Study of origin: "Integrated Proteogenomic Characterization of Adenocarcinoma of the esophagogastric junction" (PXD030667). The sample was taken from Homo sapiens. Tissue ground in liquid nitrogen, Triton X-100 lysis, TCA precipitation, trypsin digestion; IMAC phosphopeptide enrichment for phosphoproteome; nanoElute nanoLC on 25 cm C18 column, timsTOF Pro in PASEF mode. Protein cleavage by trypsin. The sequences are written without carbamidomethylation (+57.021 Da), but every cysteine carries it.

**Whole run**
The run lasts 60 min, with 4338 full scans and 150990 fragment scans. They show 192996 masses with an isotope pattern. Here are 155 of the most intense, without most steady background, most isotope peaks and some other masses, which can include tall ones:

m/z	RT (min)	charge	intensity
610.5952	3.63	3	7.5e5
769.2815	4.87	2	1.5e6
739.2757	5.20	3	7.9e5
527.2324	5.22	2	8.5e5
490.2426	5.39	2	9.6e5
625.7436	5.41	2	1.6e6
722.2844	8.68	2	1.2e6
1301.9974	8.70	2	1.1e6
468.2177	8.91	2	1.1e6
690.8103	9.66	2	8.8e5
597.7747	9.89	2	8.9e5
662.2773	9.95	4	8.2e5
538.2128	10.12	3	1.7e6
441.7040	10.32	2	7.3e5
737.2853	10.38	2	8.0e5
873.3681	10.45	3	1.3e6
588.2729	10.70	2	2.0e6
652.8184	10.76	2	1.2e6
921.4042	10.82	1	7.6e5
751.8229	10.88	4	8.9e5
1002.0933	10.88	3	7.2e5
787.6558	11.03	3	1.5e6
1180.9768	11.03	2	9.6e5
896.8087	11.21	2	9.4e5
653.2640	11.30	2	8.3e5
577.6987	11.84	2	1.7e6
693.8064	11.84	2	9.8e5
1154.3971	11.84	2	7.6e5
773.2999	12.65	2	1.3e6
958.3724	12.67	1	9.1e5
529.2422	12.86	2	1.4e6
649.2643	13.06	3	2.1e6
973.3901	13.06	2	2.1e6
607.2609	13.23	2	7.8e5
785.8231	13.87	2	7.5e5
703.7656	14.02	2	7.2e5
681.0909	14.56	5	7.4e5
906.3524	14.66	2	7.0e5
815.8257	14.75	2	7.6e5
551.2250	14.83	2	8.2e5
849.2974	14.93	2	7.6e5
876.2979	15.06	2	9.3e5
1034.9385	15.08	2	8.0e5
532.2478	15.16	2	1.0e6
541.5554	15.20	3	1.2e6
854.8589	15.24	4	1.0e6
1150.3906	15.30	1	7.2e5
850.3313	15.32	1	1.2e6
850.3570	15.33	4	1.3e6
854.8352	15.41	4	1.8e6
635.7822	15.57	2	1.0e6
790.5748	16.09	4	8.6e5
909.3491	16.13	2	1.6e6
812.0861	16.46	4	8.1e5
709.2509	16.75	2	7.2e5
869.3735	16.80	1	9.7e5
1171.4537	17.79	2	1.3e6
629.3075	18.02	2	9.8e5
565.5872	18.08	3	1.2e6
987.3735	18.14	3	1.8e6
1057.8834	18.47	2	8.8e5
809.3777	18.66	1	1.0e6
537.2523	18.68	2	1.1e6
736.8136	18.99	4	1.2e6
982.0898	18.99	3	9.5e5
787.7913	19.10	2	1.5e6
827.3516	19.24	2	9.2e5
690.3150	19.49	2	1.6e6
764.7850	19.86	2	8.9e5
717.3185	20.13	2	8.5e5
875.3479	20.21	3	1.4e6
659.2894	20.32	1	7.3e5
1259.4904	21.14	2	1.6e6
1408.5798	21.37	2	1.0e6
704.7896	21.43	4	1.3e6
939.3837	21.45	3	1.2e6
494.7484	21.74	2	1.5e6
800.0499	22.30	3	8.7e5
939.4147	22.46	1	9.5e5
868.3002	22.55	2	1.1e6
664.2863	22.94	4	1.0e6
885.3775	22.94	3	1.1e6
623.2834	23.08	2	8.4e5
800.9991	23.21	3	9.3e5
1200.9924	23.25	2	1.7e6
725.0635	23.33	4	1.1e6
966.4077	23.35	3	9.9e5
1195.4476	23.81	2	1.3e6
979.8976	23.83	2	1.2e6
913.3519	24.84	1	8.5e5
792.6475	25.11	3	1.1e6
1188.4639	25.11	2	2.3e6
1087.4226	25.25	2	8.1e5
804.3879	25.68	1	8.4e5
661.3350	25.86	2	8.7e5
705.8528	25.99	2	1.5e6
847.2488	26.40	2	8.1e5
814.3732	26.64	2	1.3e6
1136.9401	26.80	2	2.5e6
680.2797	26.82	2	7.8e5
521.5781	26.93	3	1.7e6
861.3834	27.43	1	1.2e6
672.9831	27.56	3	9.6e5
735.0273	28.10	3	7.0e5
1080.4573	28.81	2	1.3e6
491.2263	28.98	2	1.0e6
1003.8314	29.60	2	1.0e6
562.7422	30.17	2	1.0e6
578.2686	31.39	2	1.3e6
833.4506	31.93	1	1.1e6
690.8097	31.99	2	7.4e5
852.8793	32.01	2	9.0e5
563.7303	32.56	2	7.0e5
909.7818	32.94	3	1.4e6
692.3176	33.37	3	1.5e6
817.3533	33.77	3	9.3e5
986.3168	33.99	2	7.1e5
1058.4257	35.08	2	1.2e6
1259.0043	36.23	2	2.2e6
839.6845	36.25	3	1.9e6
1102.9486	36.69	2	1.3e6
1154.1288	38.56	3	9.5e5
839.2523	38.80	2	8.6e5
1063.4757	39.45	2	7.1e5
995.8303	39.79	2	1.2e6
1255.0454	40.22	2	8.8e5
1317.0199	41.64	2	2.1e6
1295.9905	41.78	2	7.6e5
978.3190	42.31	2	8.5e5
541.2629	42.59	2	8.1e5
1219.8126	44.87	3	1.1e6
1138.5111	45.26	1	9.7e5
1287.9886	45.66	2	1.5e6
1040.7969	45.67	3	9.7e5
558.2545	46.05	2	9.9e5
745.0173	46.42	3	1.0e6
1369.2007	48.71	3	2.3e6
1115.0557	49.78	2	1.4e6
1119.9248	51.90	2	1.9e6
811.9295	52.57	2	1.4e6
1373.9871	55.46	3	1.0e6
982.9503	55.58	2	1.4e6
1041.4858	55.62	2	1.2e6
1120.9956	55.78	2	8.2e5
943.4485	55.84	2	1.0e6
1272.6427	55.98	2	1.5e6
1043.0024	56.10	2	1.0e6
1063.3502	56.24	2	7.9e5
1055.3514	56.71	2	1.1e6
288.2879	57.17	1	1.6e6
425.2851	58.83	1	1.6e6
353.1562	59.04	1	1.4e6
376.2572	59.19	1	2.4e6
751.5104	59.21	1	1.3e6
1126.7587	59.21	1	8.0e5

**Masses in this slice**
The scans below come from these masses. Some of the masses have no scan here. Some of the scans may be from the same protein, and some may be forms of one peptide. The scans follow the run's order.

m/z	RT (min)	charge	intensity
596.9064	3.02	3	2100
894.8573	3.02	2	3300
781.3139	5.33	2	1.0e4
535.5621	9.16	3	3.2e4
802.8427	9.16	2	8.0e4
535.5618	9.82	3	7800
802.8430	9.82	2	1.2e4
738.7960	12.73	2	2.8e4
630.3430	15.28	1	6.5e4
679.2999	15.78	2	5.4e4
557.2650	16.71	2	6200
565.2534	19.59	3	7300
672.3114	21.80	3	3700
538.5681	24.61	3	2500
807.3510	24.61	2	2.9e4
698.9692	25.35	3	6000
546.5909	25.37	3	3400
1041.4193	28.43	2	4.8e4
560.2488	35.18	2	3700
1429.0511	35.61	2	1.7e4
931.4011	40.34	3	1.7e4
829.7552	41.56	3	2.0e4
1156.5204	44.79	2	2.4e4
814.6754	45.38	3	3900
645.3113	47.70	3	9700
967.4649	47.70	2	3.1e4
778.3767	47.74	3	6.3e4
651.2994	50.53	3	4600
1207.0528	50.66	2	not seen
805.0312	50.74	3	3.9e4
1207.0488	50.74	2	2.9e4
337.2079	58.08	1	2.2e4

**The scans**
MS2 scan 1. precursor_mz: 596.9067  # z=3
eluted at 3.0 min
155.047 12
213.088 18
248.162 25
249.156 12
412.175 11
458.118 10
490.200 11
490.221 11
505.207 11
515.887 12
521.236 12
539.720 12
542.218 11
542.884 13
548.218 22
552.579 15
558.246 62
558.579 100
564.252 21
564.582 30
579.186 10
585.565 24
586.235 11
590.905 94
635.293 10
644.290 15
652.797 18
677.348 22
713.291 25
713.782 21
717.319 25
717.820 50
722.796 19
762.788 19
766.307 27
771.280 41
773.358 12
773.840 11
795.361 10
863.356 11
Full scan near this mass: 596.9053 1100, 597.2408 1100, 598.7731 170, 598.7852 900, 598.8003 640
Assigned peaks: 248.162 (y2) | 564.252 (parent-H3PO4^3+) | 564.582 (parent-H3PO4^3+ isotope) | 590.905 (parent-H2O^3+) | 644.290 (b5) | 652.797 (y12-H3PO4^2+) | 677.348 (y6) | 713.782 (b12^2+) | 717.319 (y13-H3PO4^2+) | 766.307 (y13^2+) | 771.280 (b13^2+)
First choice: EQEEKS(+79.97)GEDGEKDTK (90%)

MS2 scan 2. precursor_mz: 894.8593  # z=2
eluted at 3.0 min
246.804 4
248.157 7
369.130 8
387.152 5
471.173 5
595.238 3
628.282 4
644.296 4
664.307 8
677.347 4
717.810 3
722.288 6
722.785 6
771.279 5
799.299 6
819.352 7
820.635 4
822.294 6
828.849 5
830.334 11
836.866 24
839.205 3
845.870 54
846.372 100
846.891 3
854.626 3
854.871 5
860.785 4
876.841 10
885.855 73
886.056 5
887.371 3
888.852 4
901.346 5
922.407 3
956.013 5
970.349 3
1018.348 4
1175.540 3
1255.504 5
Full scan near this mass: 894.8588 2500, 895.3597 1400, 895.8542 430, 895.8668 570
Same neutral mass as scan 1, in a different charge state and at about the same time. Recurring here: that scan's b5, b13^2+, y2 and y6.
Assigned peaks: 248.157 (y2) | 387.152 (b3) | 644.296 (b5) | 677.347 (y6) | 722.288 (b13-H3PO4^2+) | 722.785 (b13-H3PO4^2+ isotope) | 771.279 (b13^2+) | 830.334 (y14^2+) | 845.870 (parent-H3PO4^2+) | 846.372 (parent-H3PO4^2+ isotope) | 885.855 (parent-H2O^2+) | 1175.540 (y11-H3PO4) | 1255.504 (y11-H2O)
First choice: EQEEKS(+79.97)GEDGEKDTK (90%)

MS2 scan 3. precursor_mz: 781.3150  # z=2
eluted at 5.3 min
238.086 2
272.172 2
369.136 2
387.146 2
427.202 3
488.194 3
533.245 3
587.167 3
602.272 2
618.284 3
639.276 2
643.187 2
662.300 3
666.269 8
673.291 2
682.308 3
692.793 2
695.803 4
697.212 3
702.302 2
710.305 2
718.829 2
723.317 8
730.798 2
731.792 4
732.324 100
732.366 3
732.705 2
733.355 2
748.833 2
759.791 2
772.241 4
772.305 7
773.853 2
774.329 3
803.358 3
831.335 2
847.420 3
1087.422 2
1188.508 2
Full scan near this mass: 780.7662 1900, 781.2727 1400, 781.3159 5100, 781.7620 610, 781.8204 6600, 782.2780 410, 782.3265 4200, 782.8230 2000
Assigned peaks: 387.146 (b4-H3PO4) | 488.194 (b5-H3PO4) | 662.300 (y5) | 666.269 (y11^2+) | 697.212 (b6-H2O) | 730.798 (y12^2+) | 732.324 (parent-H3PO4^2+) | 772.241 (b7) | 772.305 (parent-H2O^2+) | 847.420 (y7) | 1188.508 (b11-H3PO4)
First choice: TESS(+79.97)TEGKEQEEK (55%) / TES(+79.97)STEGKEQEEK (30%) / TESST(+79.97)EGKEQEEK (10%)
The peaks do not settle the modification site.

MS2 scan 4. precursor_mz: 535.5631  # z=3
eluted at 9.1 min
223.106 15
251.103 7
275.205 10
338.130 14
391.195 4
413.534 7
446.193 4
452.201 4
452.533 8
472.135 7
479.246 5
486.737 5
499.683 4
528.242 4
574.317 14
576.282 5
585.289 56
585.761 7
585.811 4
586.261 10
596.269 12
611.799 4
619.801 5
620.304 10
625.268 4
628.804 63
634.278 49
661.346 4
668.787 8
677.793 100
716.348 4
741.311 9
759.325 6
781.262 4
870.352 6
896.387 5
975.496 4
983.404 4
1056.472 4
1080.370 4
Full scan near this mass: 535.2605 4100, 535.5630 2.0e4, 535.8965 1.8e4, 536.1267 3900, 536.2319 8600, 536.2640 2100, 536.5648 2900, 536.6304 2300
Assigned peaks: 223.106 (a2) | 251.103 (b2) | 275.205 (y2) | 338.130 (b3) | 452.201 (y12^3+) | 479.246 (y9-H3PO4^2+) | 528.242 (y9^2+) | 574.317 (y5) | 585.289 (y11-H3PO4^2+) | 585.761 (y10^2+) | 625.268 (y11-H2O^2+) | 628.804 (y12-H3PO4^2+) | 634.278 (y11^2+) | 668.787 (y12-H2O^2+) | 677.793 (y12^2+) | 741.311 (y6) | 759.325 (y13^2+) | 870.352 (y7)
First choice: SYSPDGKES(+79.97)PSDKK (99%)

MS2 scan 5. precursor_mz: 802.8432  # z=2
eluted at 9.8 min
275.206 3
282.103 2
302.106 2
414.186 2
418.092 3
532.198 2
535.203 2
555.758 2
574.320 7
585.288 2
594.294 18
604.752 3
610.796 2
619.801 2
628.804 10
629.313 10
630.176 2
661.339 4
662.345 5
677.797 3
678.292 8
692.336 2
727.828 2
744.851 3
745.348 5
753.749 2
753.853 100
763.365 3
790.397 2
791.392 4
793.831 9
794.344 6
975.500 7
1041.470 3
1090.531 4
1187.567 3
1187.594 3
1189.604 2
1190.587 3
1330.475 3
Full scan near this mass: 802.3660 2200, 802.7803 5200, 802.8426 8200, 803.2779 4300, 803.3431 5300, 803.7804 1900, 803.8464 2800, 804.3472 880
Same neutral mass as scan 4, at another charge. A modification may sit on another residue here, which would move the fragments between the two sites. Shared peaks include scan 4's y2, y5 and y12^2+.
Assigned peaks: 275.206 (y2) | 418.092 (b3) | 532.198 (b5-H3PO4) | 574.320 (y5) | 585.288 (y11-H2O^2+) | 594.294 (y11^2+) | 628.804 (y12-H3PO4^2+) | 630.176 (b5) | 661.339 (y6) | 677.797 (y12^2+) | 753.853 (parent-H3PO4^2+) | 790.397 (y7) | 793.831 (parent-H2O^2+) | 794.344 (parent-NH3^2+) | 975.500 (y9) | 1090.531 (y10) | 1187.594 (y11) | 1330.475 (b12)
First choice: SYS(+79.97)PDGKESPSDKK (99%)

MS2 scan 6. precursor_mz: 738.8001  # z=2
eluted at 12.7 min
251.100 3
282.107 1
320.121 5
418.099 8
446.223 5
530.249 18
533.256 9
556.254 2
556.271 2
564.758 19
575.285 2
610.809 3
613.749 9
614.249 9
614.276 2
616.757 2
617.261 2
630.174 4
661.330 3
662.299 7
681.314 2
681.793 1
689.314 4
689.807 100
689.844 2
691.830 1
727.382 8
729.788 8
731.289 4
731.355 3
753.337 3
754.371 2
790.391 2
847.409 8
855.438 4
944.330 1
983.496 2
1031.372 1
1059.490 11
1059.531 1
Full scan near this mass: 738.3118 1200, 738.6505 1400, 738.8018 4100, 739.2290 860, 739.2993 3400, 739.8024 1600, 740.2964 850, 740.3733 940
Against scan 4, this peptide measures about 128.08 Da lighter. The peaks in common include that scan's b2. Shifted by that mass, divided by the ion's charge: scan 4's y5 to 446.223 (y4 here), y12^2+ to 613.749 (y11^2+ here).
Assigned peaks: 251.100 (b2) | 320.121 (b3-H3PO4) | 418.099 (b3) | 446.223 (y4) | 530.249 (y10^2+) | 533.256 (y5) | 564.758 (y11-H3PO4^2+) | 613.749 (y11^2+) | 614.249 (y11^2+ isotope) | 614.276 (internal PDGKES) | 616.757 (b12-H3PO4^2+) | 617.261 (b12-H3PO4^2+ isotope) | 630.174 (b5) | 662.299 (y6) | 689.807 (parent-H3PO4^2+) | 729.788 (parent-H2O^2+) | 790.391 (y7) | 847.409 (y8) | 944.330 (b8) | 1031.372 (b9) | 1059.490 (y10)
First choice: SYS(+79.97)PDGKESPSDK (99%)

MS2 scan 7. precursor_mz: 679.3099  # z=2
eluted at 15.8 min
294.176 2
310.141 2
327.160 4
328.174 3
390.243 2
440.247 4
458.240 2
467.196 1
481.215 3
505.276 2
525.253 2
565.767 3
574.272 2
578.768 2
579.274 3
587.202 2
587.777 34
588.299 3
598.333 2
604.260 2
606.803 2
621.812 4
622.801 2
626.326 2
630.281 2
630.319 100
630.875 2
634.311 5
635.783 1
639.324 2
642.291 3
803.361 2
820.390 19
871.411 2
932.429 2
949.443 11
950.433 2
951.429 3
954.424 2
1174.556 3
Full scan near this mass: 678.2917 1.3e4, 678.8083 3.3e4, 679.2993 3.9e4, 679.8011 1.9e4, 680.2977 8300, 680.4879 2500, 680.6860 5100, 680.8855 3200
Assigned peaks: 390.243 (y3) | 440.247 (b4-H3PO4) | 626.326 (b5-H3PO4) | 630.319 (parent-H3PO4^2+) | 634.311 (y5) | 803.361 (y6-NH3) | 820.390 (y6)
First choice: LS(+79.97)KEWEDSKR (99%)

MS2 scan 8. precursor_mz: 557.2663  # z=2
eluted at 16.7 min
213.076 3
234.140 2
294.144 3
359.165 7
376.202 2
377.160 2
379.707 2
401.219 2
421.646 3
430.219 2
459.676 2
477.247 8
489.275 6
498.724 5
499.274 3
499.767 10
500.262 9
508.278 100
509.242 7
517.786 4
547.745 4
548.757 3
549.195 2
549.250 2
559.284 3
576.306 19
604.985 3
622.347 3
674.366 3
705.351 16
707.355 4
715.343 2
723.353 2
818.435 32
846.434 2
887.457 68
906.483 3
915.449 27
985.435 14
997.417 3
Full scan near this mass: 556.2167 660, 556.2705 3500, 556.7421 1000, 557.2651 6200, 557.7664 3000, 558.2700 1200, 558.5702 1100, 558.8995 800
Assigned peaks: 359.165 (y3-NH3) | 489.275 (y4) | 508.278 (parent-H3PO4^2+) | 548.757 (parent-NH3^2+) | 559.284 (y5-NH3) | 576.306 (y5) | 705.351 (y6) | 818.435 (y7) | 887.457 (y8-H3PO4) | 985.435 (y8)
First choice: KS(+79.97)LESINSR (99%)

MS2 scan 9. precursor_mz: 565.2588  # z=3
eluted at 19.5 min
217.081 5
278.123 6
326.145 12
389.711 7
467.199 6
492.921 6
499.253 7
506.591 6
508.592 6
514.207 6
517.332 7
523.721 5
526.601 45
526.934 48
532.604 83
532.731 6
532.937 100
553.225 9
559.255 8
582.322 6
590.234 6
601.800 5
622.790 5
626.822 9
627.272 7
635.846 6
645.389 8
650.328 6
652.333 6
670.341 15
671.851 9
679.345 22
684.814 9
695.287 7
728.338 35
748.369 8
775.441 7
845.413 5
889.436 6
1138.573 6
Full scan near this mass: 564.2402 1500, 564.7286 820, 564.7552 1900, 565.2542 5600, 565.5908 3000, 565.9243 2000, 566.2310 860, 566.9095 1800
Assigned peaks: 326.145 (b3) | 517.332 (y5) | 532.604 (parent-H3PO4^3+) | 532.937 (parent-H3PO4^3+ isotope) | 559.255 (parent-H2O^3+) | 645.389 (y6) | 679.345 (y13-H3PO4^2+) | 684.814 (y12^2+) | 728.338 (y13^2+)
First choice: THSPSS(+79.97)KDEQSIGLK (45%) / THSPS(+79.97)SKDEQSIGLK (40%) / THS(+79.97)PSSKDEQSIGLK (5%)
The peaks do not settle the modification site.

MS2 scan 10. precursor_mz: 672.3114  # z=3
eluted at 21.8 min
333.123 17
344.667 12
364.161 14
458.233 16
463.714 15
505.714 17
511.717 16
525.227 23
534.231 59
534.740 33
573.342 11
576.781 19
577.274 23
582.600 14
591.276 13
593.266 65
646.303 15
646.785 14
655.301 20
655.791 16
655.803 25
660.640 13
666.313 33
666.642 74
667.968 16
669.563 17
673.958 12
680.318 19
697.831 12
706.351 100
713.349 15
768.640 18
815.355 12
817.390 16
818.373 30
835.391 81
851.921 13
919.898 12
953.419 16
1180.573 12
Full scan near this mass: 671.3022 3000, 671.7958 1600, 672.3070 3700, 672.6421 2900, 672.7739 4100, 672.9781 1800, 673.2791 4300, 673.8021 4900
Assigned peaks: 333.123 (internal TAC) | 344.667 (y7-H2O^2+) | 364.161 (y3) | 525.227 (b10-H2O^2+) | 534.231 (b10^2+) | 593.266 (y6) | 646.303 (b12-H2O^2+) | 646.785 (b12-NH3^2+) | 655.301 (b12^2+) | 655.803 (b12^2+ isotope) | 666.313 (parent-H2O^3+) | 666.642 (parent-NH3^3+) | 706.351 (y7) | 817.390 (y8-H2O) | 818.373 (y8-NH3) | 835.391 (y8) | 953.419 (b9)
First choice: TGVHHYSGNNIELGTACGK (90%)

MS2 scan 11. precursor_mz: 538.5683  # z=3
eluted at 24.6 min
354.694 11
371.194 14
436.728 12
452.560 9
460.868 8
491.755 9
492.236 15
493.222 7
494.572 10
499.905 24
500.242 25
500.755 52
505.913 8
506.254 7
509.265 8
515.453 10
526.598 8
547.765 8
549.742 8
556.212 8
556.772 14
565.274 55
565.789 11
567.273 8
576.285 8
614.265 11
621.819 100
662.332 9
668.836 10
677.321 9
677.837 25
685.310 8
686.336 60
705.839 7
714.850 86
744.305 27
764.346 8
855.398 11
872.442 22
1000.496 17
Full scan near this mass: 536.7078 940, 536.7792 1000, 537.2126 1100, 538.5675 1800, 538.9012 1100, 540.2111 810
Assigned peaks: 371.194 (internal LEQ) | 436.728 (y7-H3PO4^2+) | 500.755 (y8-H3PO4^2+) | 505.913 (parent-H3PO4^3+) | 549.742 (y8^2+) | 565.274 (y9-H3PO4^2+) | 614.265 (y9^2+) | 621.819 (y10-H3PO4^2+) | 685.310 (b12-H3PO4^2+) | 686.336 (y11-H3PO4^2+) | 714.850 (y12-H3PO4^2+) | 872.442 (y7-H3PO4) | 1000.496 (y8-H3PO4)
First choice: SGELEQEEERLS(+79.97)K (99%)

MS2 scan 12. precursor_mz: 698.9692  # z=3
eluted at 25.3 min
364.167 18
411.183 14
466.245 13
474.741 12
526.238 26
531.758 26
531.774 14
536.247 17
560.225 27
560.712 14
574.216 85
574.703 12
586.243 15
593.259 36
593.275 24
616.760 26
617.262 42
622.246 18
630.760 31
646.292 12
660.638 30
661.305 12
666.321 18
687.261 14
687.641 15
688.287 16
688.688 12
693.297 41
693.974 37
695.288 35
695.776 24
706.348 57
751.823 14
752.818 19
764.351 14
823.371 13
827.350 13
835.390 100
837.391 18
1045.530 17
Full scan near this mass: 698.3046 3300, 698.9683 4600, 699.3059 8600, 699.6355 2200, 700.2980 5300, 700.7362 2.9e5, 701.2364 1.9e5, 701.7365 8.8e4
Compared with scan 10, this peptide measures about 79.97 Da heavier. Shared peaks include scan 10's y3, y6, y7 and y8. Shifted by that mass, divided by the ion's charge: scan 10's b10^2+ to 574.216, b12^2+ to 695.288.
Assigned peaks: 364.167 (y3) | 411.183 (b8-H3PO4^2+) | 474.741 (y9^2+) | 531.774 (y10^2+) | 536.247 (y5) | 574.216 (b10^2+) | 593.275 (y6) | 622.246 (b11-NH3^2+) | 630.760 (b11^2+) | 646.292 (b12-H3PO4^2+) | 666.321 (parent-H3PO4^3+) | 693.297 (parent-NH3^3+) | 695.288 (b12^2+) | 706.348 (y7) | 751.823 (b13^2+) | 764.351 (b7-H3PO4) | 835.390 (y8)
First choice: TGVHHYS(+79.97)GNNIELGTACGK (65%) / T(+79.97)GVHHYSGNNIELGTACGK (30%)
The peaks do not settle the modification site.

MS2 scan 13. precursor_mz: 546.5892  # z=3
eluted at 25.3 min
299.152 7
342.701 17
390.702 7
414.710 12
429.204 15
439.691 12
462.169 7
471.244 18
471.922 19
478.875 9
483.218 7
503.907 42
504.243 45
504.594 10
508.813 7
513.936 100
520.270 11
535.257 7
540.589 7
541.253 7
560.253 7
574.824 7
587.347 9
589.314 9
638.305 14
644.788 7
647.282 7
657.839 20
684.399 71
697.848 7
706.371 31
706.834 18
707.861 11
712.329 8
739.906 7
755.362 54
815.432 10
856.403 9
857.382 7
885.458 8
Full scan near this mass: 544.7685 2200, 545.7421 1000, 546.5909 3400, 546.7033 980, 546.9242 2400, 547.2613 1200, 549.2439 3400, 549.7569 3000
Assigned peaks: 342.701 (y6^2+) | 483.218 (y8-NH3^2+) | 503.907 (y12^3+) | 504.243 (y12^3+ isotope) | 513.936 (parent-H3PO4^3+) | 540.589 (parent-H2O^3+) | 560.253 (y9^2+) | 587.347 (y5) | 589.314 (y10-H3PO4^2+) | 638.305 (y10^2+) | 647.282 (b11^2+) | 657.839 (y11-H3PO4^2+) | 684.399 (y6) | 706.371 (y12-H3PO4^2+) | 706.834 (y11^2+) | 755.362 (y12^2+) | 815.432 (y7) | 856.403 (b8-H3PO4)
First choice: GAPHRHS(+79.97)MPELGLR (99%)

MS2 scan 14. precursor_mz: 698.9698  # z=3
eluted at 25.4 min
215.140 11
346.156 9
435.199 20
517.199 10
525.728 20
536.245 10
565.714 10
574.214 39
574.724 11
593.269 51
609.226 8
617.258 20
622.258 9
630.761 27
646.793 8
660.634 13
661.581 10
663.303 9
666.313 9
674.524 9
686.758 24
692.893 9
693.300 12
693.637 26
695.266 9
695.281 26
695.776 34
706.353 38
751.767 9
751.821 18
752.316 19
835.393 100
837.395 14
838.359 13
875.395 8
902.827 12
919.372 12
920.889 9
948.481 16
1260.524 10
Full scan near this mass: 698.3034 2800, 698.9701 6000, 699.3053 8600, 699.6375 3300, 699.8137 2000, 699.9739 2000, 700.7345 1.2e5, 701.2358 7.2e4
Against scan 10, the neutral mass is about 79.98 Da heavier. Shared peaks include that scan's y6, y7 and y8. Shifted by that mass, divided by the ion's charge: scan 10's b10^2+ to 574.214, b12^2+ to 695.281.
Assigned peaks: 435.199 (y4) | 517.199 (b9^2+) | 536.245 (y5) | 565.714 (b10-NH3^2+) | 574.214 (b10^2+) | 593.269 (y6) | 622.258 (b11-NH3^2+) | 630.761 (b11^2+) | 666.313 (parent-H3PO4^3+) | 686.758 (b12-NH3^2+) | 693.300 (parent-NH3^3+) | 693.637 (parent-NH3^3+ isotope) | 695.281 (b12^2+) | 695.776 (b12^2+ isotope) | 706.353 (y7) | 751.821 (b13^2+) | 752.316 (b13^2+ isotope) | 835.393 (y8) | 919.372 (y16^2+) | 948.481 (y9) | 1260.524 (b11)
First choice: TGVHHY(+79.97)SGNNIELGTACGK (75%) / TGVHHYS(+79.97)GNNIELGTACGK (10%) / anything else (15%)
The peaks do not settle the modification site.

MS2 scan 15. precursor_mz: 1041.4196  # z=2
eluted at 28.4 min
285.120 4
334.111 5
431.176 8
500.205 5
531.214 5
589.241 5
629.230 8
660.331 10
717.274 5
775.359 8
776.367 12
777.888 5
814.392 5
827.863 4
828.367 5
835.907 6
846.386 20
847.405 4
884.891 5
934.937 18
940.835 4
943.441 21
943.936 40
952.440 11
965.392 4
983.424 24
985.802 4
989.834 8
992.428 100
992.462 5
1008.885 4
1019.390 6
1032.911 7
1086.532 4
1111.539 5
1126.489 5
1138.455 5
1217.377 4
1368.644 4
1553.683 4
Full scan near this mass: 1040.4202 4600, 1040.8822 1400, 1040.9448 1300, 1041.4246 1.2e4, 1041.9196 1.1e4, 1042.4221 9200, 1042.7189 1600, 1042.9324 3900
Assigned peaks: 431.176 (b4) | 500.205 (b5-H3PO4) | 629.230 (b6-H3PO4) | 660.331 (y5) | 775.359 (y6) | 846.386 (y7) | 992.428 (parent-H3PO4^2+) | 1032.911 (parent-NH3^2+) | 1126.489 (y9) | 1138.455 (b10-H3PO4) | 1553.683 (y13-H3PO4)
First choice: TDDVS(+79.97)EKTS(+79.97)LADQEEVR (60%) / TDDVSEKT(+79.97)S(+79.97)LADQEEVR (15%) / TDDVS(+79.97)EKT(+79.97)SLADQEEVR (10%)
The peaks do not settle the modification site.

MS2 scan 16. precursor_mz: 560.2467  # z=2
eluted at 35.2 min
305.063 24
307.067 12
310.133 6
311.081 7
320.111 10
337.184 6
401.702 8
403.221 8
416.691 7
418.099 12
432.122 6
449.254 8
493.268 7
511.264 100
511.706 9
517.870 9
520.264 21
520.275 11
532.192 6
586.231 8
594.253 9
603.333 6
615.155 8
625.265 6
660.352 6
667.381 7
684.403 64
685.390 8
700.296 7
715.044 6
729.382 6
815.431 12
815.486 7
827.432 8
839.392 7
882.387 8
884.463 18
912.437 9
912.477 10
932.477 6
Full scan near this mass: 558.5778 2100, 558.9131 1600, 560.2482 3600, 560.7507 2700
Assigned peaks: 305.063 (b2) | 418.099 (b3-H2O) | 511.264 (parent-H3PO4^2+) | 667.381 (y6-NH3) | 684.403 (y6) | 815.431 (y7) | 884.463 (y8-H3PO4)
First choice: HS(+79.97)MPELGLR (90%)

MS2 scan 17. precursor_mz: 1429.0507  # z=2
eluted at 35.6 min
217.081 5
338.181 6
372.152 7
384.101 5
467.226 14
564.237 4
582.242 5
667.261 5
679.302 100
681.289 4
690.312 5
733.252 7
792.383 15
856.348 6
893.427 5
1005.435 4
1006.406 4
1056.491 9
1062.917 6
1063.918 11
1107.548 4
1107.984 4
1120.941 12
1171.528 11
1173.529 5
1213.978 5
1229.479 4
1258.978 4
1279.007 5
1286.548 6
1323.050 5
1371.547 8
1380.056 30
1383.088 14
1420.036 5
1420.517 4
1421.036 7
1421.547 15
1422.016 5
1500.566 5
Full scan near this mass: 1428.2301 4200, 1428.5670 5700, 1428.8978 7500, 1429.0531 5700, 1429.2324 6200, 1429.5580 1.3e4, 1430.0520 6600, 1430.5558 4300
Assigned peaks: 217.081 (b2) | 338.181 (y2) | 372.152 (internal ADGQ) | 467.226 (y3) | 564.237 (y4-H2O) | 582.242 (y4) | 679.302 (y5) | 733.252 (b7) | 792.383 (y6) | 893.427 (y7) | 1056.491 (y8) | 1062.917 (y17^2+) | 1171.528 (y9) | 1286.548 (y10) | 1371.547 (y23^2+) | 1380.056 (parent-H3PO4^2+) | 1420.036 (parent-H2O^2+) | 1420.517 (parent-NH3^2+)
First choice: DTSENADGQS(+79.97)DENKDDYTIPDEYR (98%)

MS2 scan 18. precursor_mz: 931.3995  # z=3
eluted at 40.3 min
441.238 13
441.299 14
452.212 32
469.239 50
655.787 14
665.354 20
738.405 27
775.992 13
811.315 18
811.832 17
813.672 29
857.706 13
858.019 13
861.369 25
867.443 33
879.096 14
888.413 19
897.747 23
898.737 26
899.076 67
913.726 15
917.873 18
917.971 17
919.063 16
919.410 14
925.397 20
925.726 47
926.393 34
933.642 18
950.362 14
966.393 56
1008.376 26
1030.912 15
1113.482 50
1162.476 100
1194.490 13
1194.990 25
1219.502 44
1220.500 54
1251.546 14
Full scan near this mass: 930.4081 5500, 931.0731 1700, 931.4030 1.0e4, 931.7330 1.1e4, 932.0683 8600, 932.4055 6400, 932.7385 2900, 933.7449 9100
Assigned peaks: 452.212 (b5-NH3) | 469.239 (b5) | 665.354 (b7) | 811.315 (y13^2+) | 898.737 (parent-H3PO4^3+) | 899.076 (parent-H3PO4^3+ isotope) | 925.397 (parent-H2O^3+) | 925.726 (parent-NH3^3+) | 950.362 (y15^2+) | 1113.482 (y19-H3PO4^2+) | 1162.476 (y19^2+) | 1219.502 (y20^2+)
First choice: GPSLNPVLDYDHGSRSQES(+79.97)GYYDR (40%) / GPSLNPVLDYDHGSRS(+79.97)QESGYYDR (5%) / anything else (55%)
The peaks do not settle the modification site.

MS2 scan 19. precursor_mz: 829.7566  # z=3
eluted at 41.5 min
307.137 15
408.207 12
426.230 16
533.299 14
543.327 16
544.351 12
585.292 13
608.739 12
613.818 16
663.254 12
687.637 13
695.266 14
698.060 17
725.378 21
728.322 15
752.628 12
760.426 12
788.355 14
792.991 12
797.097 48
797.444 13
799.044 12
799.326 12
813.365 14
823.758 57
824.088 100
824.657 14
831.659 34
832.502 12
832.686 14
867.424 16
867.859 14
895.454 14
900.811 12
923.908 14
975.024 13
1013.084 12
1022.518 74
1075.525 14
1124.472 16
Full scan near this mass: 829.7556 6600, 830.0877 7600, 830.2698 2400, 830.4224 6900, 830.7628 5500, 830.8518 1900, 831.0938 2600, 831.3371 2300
Assigned peaks: 426.230 (b4-H2O) | 797.097 (parent-H3PO4^3+) | 823.758 (parent-H2O^3+) | 824.088 (parent-NH3^3+) | 867.424 (y15^2+) | 1022.518 (y19^2+)
First choice: EVSKPVGGAEGVEVPRS(+79.97)PVLLCK (60%) / anything else (40%)

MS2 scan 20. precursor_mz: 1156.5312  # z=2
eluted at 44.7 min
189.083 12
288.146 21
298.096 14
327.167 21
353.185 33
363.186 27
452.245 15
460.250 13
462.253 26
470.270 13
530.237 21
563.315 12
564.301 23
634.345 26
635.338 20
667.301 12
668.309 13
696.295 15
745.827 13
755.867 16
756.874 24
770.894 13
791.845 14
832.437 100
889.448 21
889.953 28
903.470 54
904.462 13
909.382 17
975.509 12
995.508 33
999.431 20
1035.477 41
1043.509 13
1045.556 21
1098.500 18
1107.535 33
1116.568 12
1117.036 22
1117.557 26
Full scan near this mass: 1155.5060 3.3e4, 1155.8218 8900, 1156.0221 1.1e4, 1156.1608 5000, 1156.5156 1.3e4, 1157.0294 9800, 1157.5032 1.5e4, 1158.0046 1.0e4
Assigned peaks: 298.096 (internal HC) | 363.186 (y3) | 462.253 (y4) | 634.345 (y6) | 696.295 (b13-H2O^2+) | 756.874 (y15^2+) | 832.437 (y8) | 889.448 (y18-H3PO4^2+) | 889.953 (y18-H3PO4^2+ isotope) | 903.470 (y9) | 999.431 (b9-H3PO4) | 1035.477 (y20^2+) | 1045.556 (y11) | 1098.500 (b10-H3PO4) | 1107.535 (parent-H3PO4^2+) | 1116.568 (y12)
First choice: (+42.01)-AEPPS(+79.97)PVHCVAAAAPTATVSEK (99%)

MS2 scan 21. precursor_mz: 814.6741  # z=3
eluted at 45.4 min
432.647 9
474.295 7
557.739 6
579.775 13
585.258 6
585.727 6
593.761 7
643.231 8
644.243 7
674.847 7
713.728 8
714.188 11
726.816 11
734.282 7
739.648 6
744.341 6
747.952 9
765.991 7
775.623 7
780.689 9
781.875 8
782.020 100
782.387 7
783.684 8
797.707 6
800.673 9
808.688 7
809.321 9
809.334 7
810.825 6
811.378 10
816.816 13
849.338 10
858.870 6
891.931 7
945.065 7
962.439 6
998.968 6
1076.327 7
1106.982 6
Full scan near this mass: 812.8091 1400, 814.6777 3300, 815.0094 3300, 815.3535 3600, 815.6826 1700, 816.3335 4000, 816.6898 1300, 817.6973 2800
Assigned peaks: 579.775 (y10^2+) | 585.727 (b10^2+) | 593.761 (b11-H3PO4^2+) | 782.020 (parent-H3PO4^3+) | 808.688 (parent-H2O^3+) | 849.338 (y7) | 891.931 (y16^2+) | 962.439 (y8)
First choice: DS(+79.97)FDDRGPSLNPVLDYDHGSR (70%) / DSFDDRGPS(+79.97)LNPVLDYDHGSR (15%)
The peaks do not settle the modification site.

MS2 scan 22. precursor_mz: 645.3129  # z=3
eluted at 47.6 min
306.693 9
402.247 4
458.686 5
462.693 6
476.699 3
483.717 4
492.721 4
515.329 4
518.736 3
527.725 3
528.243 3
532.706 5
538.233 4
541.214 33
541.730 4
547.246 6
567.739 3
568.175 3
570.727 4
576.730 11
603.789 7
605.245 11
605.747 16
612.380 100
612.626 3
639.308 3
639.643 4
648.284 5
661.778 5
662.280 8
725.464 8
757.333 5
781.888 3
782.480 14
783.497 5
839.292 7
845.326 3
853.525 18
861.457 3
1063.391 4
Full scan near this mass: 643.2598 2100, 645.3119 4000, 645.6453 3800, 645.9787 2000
Assigned peaks: 306.693 (y5^2+) | 402.247 (y3) | 476.699 (b8^2+) | 515.329 (y4) | 532.706 (b9-NH3^2+) | 541.214 (b9^2+) | 568.175 (internal REDS(+79.97)) | 576.730 (b10^2+) | 605.245 (b11^2+) | 605.747 (b11^2+ isotope) | 612.380 (y5) | 639.308 (parent-H2O^3+) | 639.643 (parent-NH3^3+) | 661.778 (b12^2+) | 725.464 (y6) | 781.888 (b15-H3PO4^2+) | 782.480 (y7) | 839.292 (b7) | 853.525 (y8) | 1063.391 (b9-H2O)
First choice: PSSREDS(+79.97)LEAGLPLQVR (35%) / PS(+79.97)SREDSLEAGLPLQVR (30%) / PSS(+79.97)REDSLEAGLPLQVR (30%)
The peaks do not settle the modification site.

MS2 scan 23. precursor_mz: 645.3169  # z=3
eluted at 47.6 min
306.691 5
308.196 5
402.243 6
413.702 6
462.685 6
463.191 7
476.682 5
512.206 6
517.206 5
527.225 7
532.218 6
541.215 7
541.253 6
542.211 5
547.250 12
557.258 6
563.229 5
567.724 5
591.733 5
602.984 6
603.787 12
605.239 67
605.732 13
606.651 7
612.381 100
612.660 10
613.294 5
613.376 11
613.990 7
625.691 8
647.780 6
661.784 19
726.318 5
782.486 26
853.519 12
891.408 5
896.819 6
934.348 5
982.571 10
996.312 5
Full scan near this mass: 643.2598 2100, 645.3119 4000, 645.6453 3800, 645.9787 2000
Assigned peaks: 306.691 (y5^2+) | 402.243 (y3) | 532.218 (b9-H2O^2+) | 541.215 (b9^2+) | 557.258 (b5) | 567.724 (b10-H2O^2+) | 605.239 (b11^2+) | 612.381 (y5) | 612.660 (parent-H3PO4^3+) | 661.784 (b12^2+) | 782.486 (y7) | 853.519 (y8) | 982.571 (y9)
First choice: PSSREDS(+79.97)LEAGLPLQVR (50%) / PSS(+79.97)REDSLEAGLPLQVR (20%) / PS(+79.97)SREDSLEAGLPLQVR (20%)
The peaks do not settle the modification site.

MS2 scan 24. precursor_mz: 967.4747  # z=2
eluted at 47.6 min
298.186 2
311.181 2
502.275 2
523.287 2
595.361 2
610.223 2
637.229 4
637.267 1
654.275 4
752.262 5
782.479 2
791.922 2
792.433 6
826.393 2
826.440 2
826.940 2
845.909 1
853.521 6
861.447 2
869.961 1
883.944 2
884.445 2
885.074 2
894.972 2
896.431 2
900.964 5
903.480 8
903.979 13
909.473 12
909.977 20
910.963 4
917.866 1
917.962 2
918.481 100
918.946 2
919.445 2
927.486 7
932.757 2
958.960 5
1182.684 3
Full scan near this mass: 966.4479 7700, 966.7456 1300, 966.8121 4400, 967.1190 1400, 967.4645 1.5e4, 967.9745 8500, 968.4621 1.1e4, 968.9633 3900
Assigned peaks: 595.361 (y5-NH3) | 637.229 (b5) | 654.275 (b6-H3PO4) | 752.262 (b6) | 782.479 (y7) | 791.922 (y14^2+) | 826.440 (y15-H3PO4^2+) | 826.940 (y15-H3PO4^2+ isotope) | 853.521 (y8) | 869.961 (y16-H3PO4^2+) | 918.481 (parent-H3PO4^2+) | 918.946 (y16^2+) | 919.445 (y16^2+ isotope) | 958.960 (parent-NH3^2+) | 1182.684 (y11)
First choice: PSS(+79.97)REDSLEAGLPLQVR (65%) / PS(+79.97)SREDSLEAGLPLQVR (15%) / anything else (20%)
The peaks do not settle the modification site.

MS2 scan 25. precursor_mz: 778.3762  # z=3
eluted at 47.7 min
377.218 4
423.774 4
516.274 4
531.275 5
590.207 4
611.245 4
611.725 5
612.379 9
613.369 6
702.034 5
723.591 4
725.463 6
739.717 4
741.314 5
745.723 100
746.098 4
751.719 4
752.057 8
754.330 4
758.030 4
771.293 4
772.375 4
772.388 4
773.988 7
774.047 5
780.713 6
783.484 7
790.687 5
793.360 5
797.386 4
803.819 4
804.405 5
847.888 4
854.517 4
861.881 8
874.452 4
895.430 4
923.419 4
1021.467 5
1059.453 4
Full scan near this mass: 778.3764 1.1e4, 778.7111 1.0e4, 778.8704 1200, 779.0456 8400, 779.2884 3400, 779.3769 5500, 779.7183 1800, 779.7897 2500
Assigned peaks: 611.245 (b10-NH3^2+) | 612.379 (y5) | 725.463 (y6) | 745.723 (parent-H3PO4^3+) | 772.375 (parent-H2O^3+) | 1021.467 (b18-H2O^2+)
First choice: GWRPSSREDS(+79.97)LEAGLPLQVR (30%) / GWRPS(+79.97)SREDSLEAGLPLQVR (15%) / GWRPSS(+79.97)REDSLEAGLPLQVR (15%) / anything else (40%)
The peaks do not settle the modification site.

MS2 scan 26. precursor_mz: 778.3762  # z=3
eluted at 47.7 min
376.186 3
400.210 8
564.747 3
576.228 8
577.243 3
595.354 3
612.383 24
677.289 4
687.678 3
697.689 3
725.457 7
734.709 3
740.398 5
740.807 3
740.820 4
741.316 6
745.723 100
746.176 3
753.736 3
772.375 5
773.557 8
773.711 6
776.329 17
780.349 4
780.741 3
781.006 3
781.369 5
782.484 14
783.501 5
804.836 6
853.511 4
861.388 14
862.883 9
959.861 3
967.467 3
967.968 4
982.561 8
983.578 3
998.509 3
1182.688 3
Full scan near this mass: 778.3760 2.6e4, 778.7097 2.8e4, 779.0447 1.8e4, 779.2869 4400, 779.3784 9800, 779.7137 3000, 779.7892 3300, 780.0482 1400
Assigned peaks: 400.210 (b3) | 576.228 (b9^2+) | 595.354 (y5-NH3) | 612.383 (y5) | 725.457 (y6) | 740.820 (b12^2+) | 741.316 (b12^2+ isotope) | 745.723 (parent-H3PO4^3+) | 772.375 (parent-H2O^3+) | 776.329 (b13^2+) | 782.484 (y7) | 804.836 (b14^2+) | 853.511 (y8) | 861.388 (b15^2+) | 967.467 (y17^2+) | 967.968 (y17^2+ isotope) | 982.561 (y9) | 1182.688 (y11)
First choice: GWRPS(+79.97)SREDSLEAGLPLQVR (45%) / GWRPSS(+79.97)REDSLEAGLPLQVR (45%) / anything else (10%)
The peaks do not settle the modification site.

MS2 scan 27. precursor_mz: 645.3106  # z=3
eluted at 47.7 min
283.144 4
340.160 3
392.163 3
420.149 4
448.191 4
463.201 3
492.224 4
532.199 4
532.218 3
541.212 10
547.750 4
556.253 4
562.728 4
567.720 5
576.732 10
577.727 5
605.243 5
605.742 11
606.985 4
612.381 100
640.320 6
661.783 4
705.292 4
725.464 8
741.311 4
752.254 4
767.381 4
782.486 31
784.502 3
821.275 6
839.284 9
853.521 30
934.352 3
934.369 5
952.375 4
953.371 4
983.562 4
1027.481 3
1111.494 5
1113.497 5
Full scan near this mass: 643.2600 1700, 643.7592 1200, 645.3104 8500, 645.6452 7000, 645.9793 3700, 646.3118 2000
Assigned peaks: 420.149 (b7^2+) | 492.224 (b9-H3PO4^2+) | 541.212 (b9^2+) | 556.253 (b11-H3PO4^2+) | 567.720 (b10-H2O^2+) | 576.732 (b10^2+) | 605.243 (b11^2+) | 612.381 (y5) | 661.783 (b12^2+) | 725.464 (y6) | 741.311 (b7-H3PO4) | 752.254 (b6) | 782.486 (y7) | 821.275 (b7-H2O) | 839.284 (b7) | 853.521 (y8) | 934.369 (b8-H2O) | 952.375 (b8) | 953.371 (b8 isotope) | 1111.494 (b11-H3PO4)
First choice: PS(+79.97)SREDSLEAGLPLQVR (45%) / PSS(+79.97)REDSLEAGLPLQVR (45%)
The peaks do not settle the modification site.

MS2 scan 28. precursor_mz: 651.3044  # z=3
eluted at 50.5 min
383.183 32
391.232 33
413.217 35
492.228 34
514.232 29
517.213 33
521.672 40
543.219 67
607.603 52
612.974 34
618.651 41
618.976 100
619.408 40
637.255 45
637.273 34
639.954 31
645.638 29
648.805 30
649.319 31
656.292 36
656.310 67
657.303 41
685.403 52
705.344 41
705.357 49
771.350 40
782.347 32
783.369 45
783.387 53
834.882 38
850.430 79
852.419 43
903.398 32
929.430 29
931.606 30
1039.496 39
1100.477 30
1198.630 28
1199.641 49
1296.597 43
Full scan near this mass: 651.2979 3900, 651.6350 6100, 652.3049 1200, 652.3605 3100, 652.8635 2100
Assigned peaks: 383.183 (y6-H2O^2+) | 391.232 (y3) | 514.232 (internal PVADM) | 543.219 (b5) | 618.651 (parent-H3PO4^3+) | 637.273 (internal PKS(+79.97)PF) | 645.638 (parent-NH3^3+) | 648.805 (y11^2+) | 656.310 (b6) | 685.403 (y6-H3PO4) | 705.344 (y12^2+) | 783.387 (y6) | 834.882 (y14^2+) | 850.430 (y15-H3PO4^2+) | 852.419 (b8) | 903.398 (b16^2+) | 1100.477 (y9) | 1198.630 (y11-H3PO4) | 1296.597 (y11)
First choice: PGEQMIPVADMPKS(+79.97)PFK (99%)

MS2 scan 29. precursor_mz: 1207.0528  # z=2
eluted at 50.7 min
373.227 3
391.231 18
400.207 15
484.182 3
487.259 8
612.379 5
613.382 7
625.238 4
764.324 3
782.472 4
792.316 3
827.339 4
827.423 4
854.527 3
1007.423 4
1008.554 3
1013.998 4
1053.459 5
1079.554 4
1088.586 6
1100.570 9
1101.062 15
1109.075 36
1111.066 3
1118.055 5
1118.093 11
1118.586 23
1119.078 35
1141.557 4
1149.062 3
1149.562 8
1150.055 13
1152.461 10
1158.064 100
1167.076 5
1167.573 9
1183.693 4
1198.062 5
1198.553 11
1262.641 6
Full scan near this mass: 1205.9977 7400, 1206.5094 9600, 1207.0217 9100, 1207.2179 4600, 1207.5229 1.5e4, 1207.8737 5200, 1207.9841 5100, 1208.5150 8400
Assigned peaks: 400.207 (b3) | 612.379 (y5) | 1158.064 (parent-H3PO4^2+) | 1198.062 (parent-H2O^2+) | 1198.553 (parent-NH3^2+) | 1262.641 (y11)
First choice: GWRPS(+79.97)SREDS(+79.97)LEAGLPLQVR (30%) / GWRPSS(+79.97)REDS(+79.97)LEAGLPLQVR (25%) / anything else (45%)
The peaks do not settle the modification site.

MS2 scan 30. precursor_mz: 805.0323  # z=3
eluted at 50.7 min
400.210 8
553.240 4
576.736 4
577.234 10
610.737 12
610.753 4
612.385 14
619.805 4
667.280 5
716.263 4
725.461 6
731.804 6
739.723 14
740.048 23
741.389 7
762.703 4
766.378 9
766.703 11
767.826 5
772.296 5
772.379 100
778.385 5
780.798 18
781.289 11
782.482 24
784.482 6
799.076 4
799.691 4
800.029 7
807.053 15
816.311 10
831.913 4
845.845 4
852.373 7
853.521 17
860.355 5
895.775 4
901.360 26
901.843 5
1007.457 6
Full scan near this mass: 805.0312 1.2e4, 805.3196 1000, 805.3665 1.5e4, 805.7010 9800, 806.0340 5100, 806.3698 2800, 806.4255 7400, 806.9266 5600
Assigned peaks: 400.210 (b3) | 610.753 (b10-H3PO4^2+) | 612.385 (y5) | 667.280 (b11-H3PO4^2+) | 716.263 (b11^2+) | 725.461 (y6) | 731.804 (b12-H3PO4^2+) | 772.296 (b12-NH3^2+) | 772.379 (parent-H3PO4^3+) | 780.798 (b12^2+) | 782.482 (y7) | 816.311 (b13^2+) | 831.913 (y14^2+) | 852.373 (b15-H3PO4^2+) | 853.521 (y8) | 901.360 (b15^2+) | 1007.457 (y17^2+)
First choice: GWRPSS(+79.97)REDS(+79.97)LEAGLPLQVR (40%) / GWRPS(+79.97)SREDS(+79.97)LEAGLPLQVR (25%) / GWRPS(+79.97)S(+79.97)REDSLEAGLPLQVR (20%)
The peaks do not settle the modification site.

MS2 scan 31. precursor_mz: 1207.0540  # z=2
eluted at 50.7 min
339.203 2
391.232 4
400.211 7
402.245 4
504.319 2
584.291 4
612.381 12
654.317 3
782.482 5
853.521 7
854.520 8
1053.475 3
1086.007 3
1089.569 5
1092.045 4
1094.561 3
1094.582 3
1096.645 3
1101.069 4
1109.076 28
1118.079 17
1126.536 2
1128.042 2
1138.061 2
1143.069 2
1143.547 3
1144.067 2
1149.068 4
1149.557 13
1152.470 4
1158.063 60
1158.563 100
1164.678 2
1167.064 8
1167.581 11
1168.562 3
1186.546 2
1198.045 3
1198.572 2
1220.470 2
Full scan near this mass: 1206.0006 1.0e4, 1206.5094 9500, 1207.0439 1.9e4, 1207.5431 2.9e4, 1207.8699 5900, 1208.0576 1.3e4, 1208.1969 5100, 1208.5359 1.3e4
Assigned peaks: 339.203 (internal PLQ) | 400.211 (b3) | 402.245 (y3) | 584.291 (b5) | 612.381 (y5) | 782.482 (y7) | 853.521 (y8) | 1053.475 (b9-H3PO4) | 1158.063 (parent-H3PO4^2+) | 1158.563 (parent-H3PO4^2+ isotope) | 1164.678 (y11-H3PO4) | 1198.045 (parent-H2O^2+) | 1220.470 (b10-H3PO4)
First choice: GWRPSS(+79.97)REDS(+79.97)LEAGLPLQVR (65%) / GWRPS(+79.97)SREDS(+79.97)LEAGLPLQVR (25%)
The peaks do not settle the modification site.

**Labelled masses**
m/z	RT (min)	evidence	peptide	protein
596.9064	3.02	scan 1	EQEEKS(+79.97)GEDGEKDTK	MATR3
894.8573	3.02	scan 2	EQEEKS(+79.97)GEDGEKDTK	MATR3
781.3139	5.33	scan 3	TESS(+79.97)TEGKEQEEK (site uncertain)	MATR3
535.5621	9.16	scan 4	SYSPDGKES(+79.97)PSDKK	MATR3
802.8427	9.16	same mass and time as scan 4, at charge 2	SYSPDGKES(+79.97)PSDKK	MATR3
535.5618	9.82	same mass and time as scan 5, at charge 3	SYS(+79.97)PDGKESPSDKK	MATR3
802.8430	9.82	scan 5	SYS(+79.97)PDGKESPSDKK	MATR3
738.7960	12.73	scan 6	SYS(+79.97)PDGKESPSDK	MATR3
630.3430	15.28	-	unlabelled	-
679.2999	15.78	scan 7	LS(+79.97)KEWEDSKR	CHGA
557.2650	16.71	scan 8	KS(+79.97)LESINSR	RPL30
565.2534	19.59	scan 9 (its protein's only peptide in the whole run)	THSPSS(+79.97)KDEQSIGLK (site uncertain)	PTPRF (rests on one peptide)
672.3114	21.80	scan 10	TGVHHYSGNNIELGTACGK	RPL30
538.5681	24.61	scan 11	SGELEQEEERLS(+79.97)K	CHGA
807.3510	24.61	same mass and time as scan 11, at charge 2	SGELEQEEERLS(+79.97)K	CHGA
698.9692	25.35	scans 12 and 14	TGVHHY(+79.97)SGNNIELGTACGK (site uncertain)	RPL30
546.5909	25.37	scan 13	GAPHRHS(+79.97)MPELGLR	PRICKLE3
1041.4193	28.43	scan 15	TDDVS(+79.97)EKTS(+79.97)LADQEEVR (site uncertain)	ATP8A1
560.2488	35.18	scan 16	HS(+79.97)MPELGLR	PRICKLE3
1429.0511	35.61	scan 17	DTSENADGQS(+79.97)DENKDDYTIPDEYR	MATR3
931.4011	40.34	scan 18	GPSLNPVLDYDHGSRSQES(+79.97)GYYDR (only a guess)	MATR3, if the peptide is right
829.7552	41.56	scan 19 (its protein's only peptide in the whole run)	EVSKPVGGAEGVEVPRS(+79.97)PVLLCK (uncertain)	AFAP1L1, if the peptide is right (rests on one peptide)
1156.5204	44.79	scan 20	(+42.01)-AEPPS(+79.97)PVHCVAAAAPTATVSEK	RSBN1L
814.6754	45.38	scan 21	DS(+79.97)FDDRGPSLNPVLDYDHGSR (site uncertain)	MATR3
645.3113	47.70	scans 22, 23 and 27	PSSREDS(+79.97)LEAGLPLQVR (site uncertain)	CHGA
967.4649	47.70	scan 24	PSS(+79.97)REDSLEAGLPLQVR (uncertain)	CHGA, if the peptide is right
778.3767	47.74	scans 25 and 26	GWRPS(+79.97)SREDSLEAGLPLQVR (site uncertain)	CHGA
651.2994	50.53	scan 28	PGEQMIPVADMPKS(+79.97)PFK	RSBN1L
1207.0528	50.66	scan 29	GWRPS(+79.97)SREDS(+79.97)LEAGLPLQVR (only a guess)	CHGA, if the peptide is right
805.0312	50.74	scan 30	GWRPSS(+79.97)REDS(+79.97)LEAGLPLQVR (site uncertain)	CHGA
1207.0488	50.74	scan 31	GWRPSS(+79.97)REDS(+79.97)LEAGLPLQVR (site uncertain)	CHGA
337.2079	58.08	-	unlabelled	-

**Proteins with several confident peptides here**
- Scans 1, 2, 3, 4, 5, 6, 17 and 21: 6 peptides of Matrin-3 (MATR3, P43243). These scans cover residues 187-207, 596-609, 618-640 and 757-780 of its 847 residues. Scan 18 may belong here too.
- Scans 7, 11, 22, 23, 26, 27, 30 and 31: 4 peptides of Chromogranin-A (CHGA, P10645). These scans cover residues 322-341 and 393-412 of its 457 residues. Scans 24, 25 and 29 may belong here too.
- Scans 8, 10, 12 and 14: 2 peptides of Large ribosomal subunit protein eL30 (RPL30, P62888). These scans cover residues 9-17 and 69-87 of its 115 residues.
- Scans 13 and 16: 2 peptides of Prickle planar cell polarity protein 3 (PRICKLE3, O43900). These scans cover residues 431-444 of its 615 residues.
- Scans 20 and 28: 2 peptides of Lysine-specific demethylase RSBN1L (RSBN1L, Q6PCB5). These scans cover residues 2-23 and 523-539 of its 846 residues.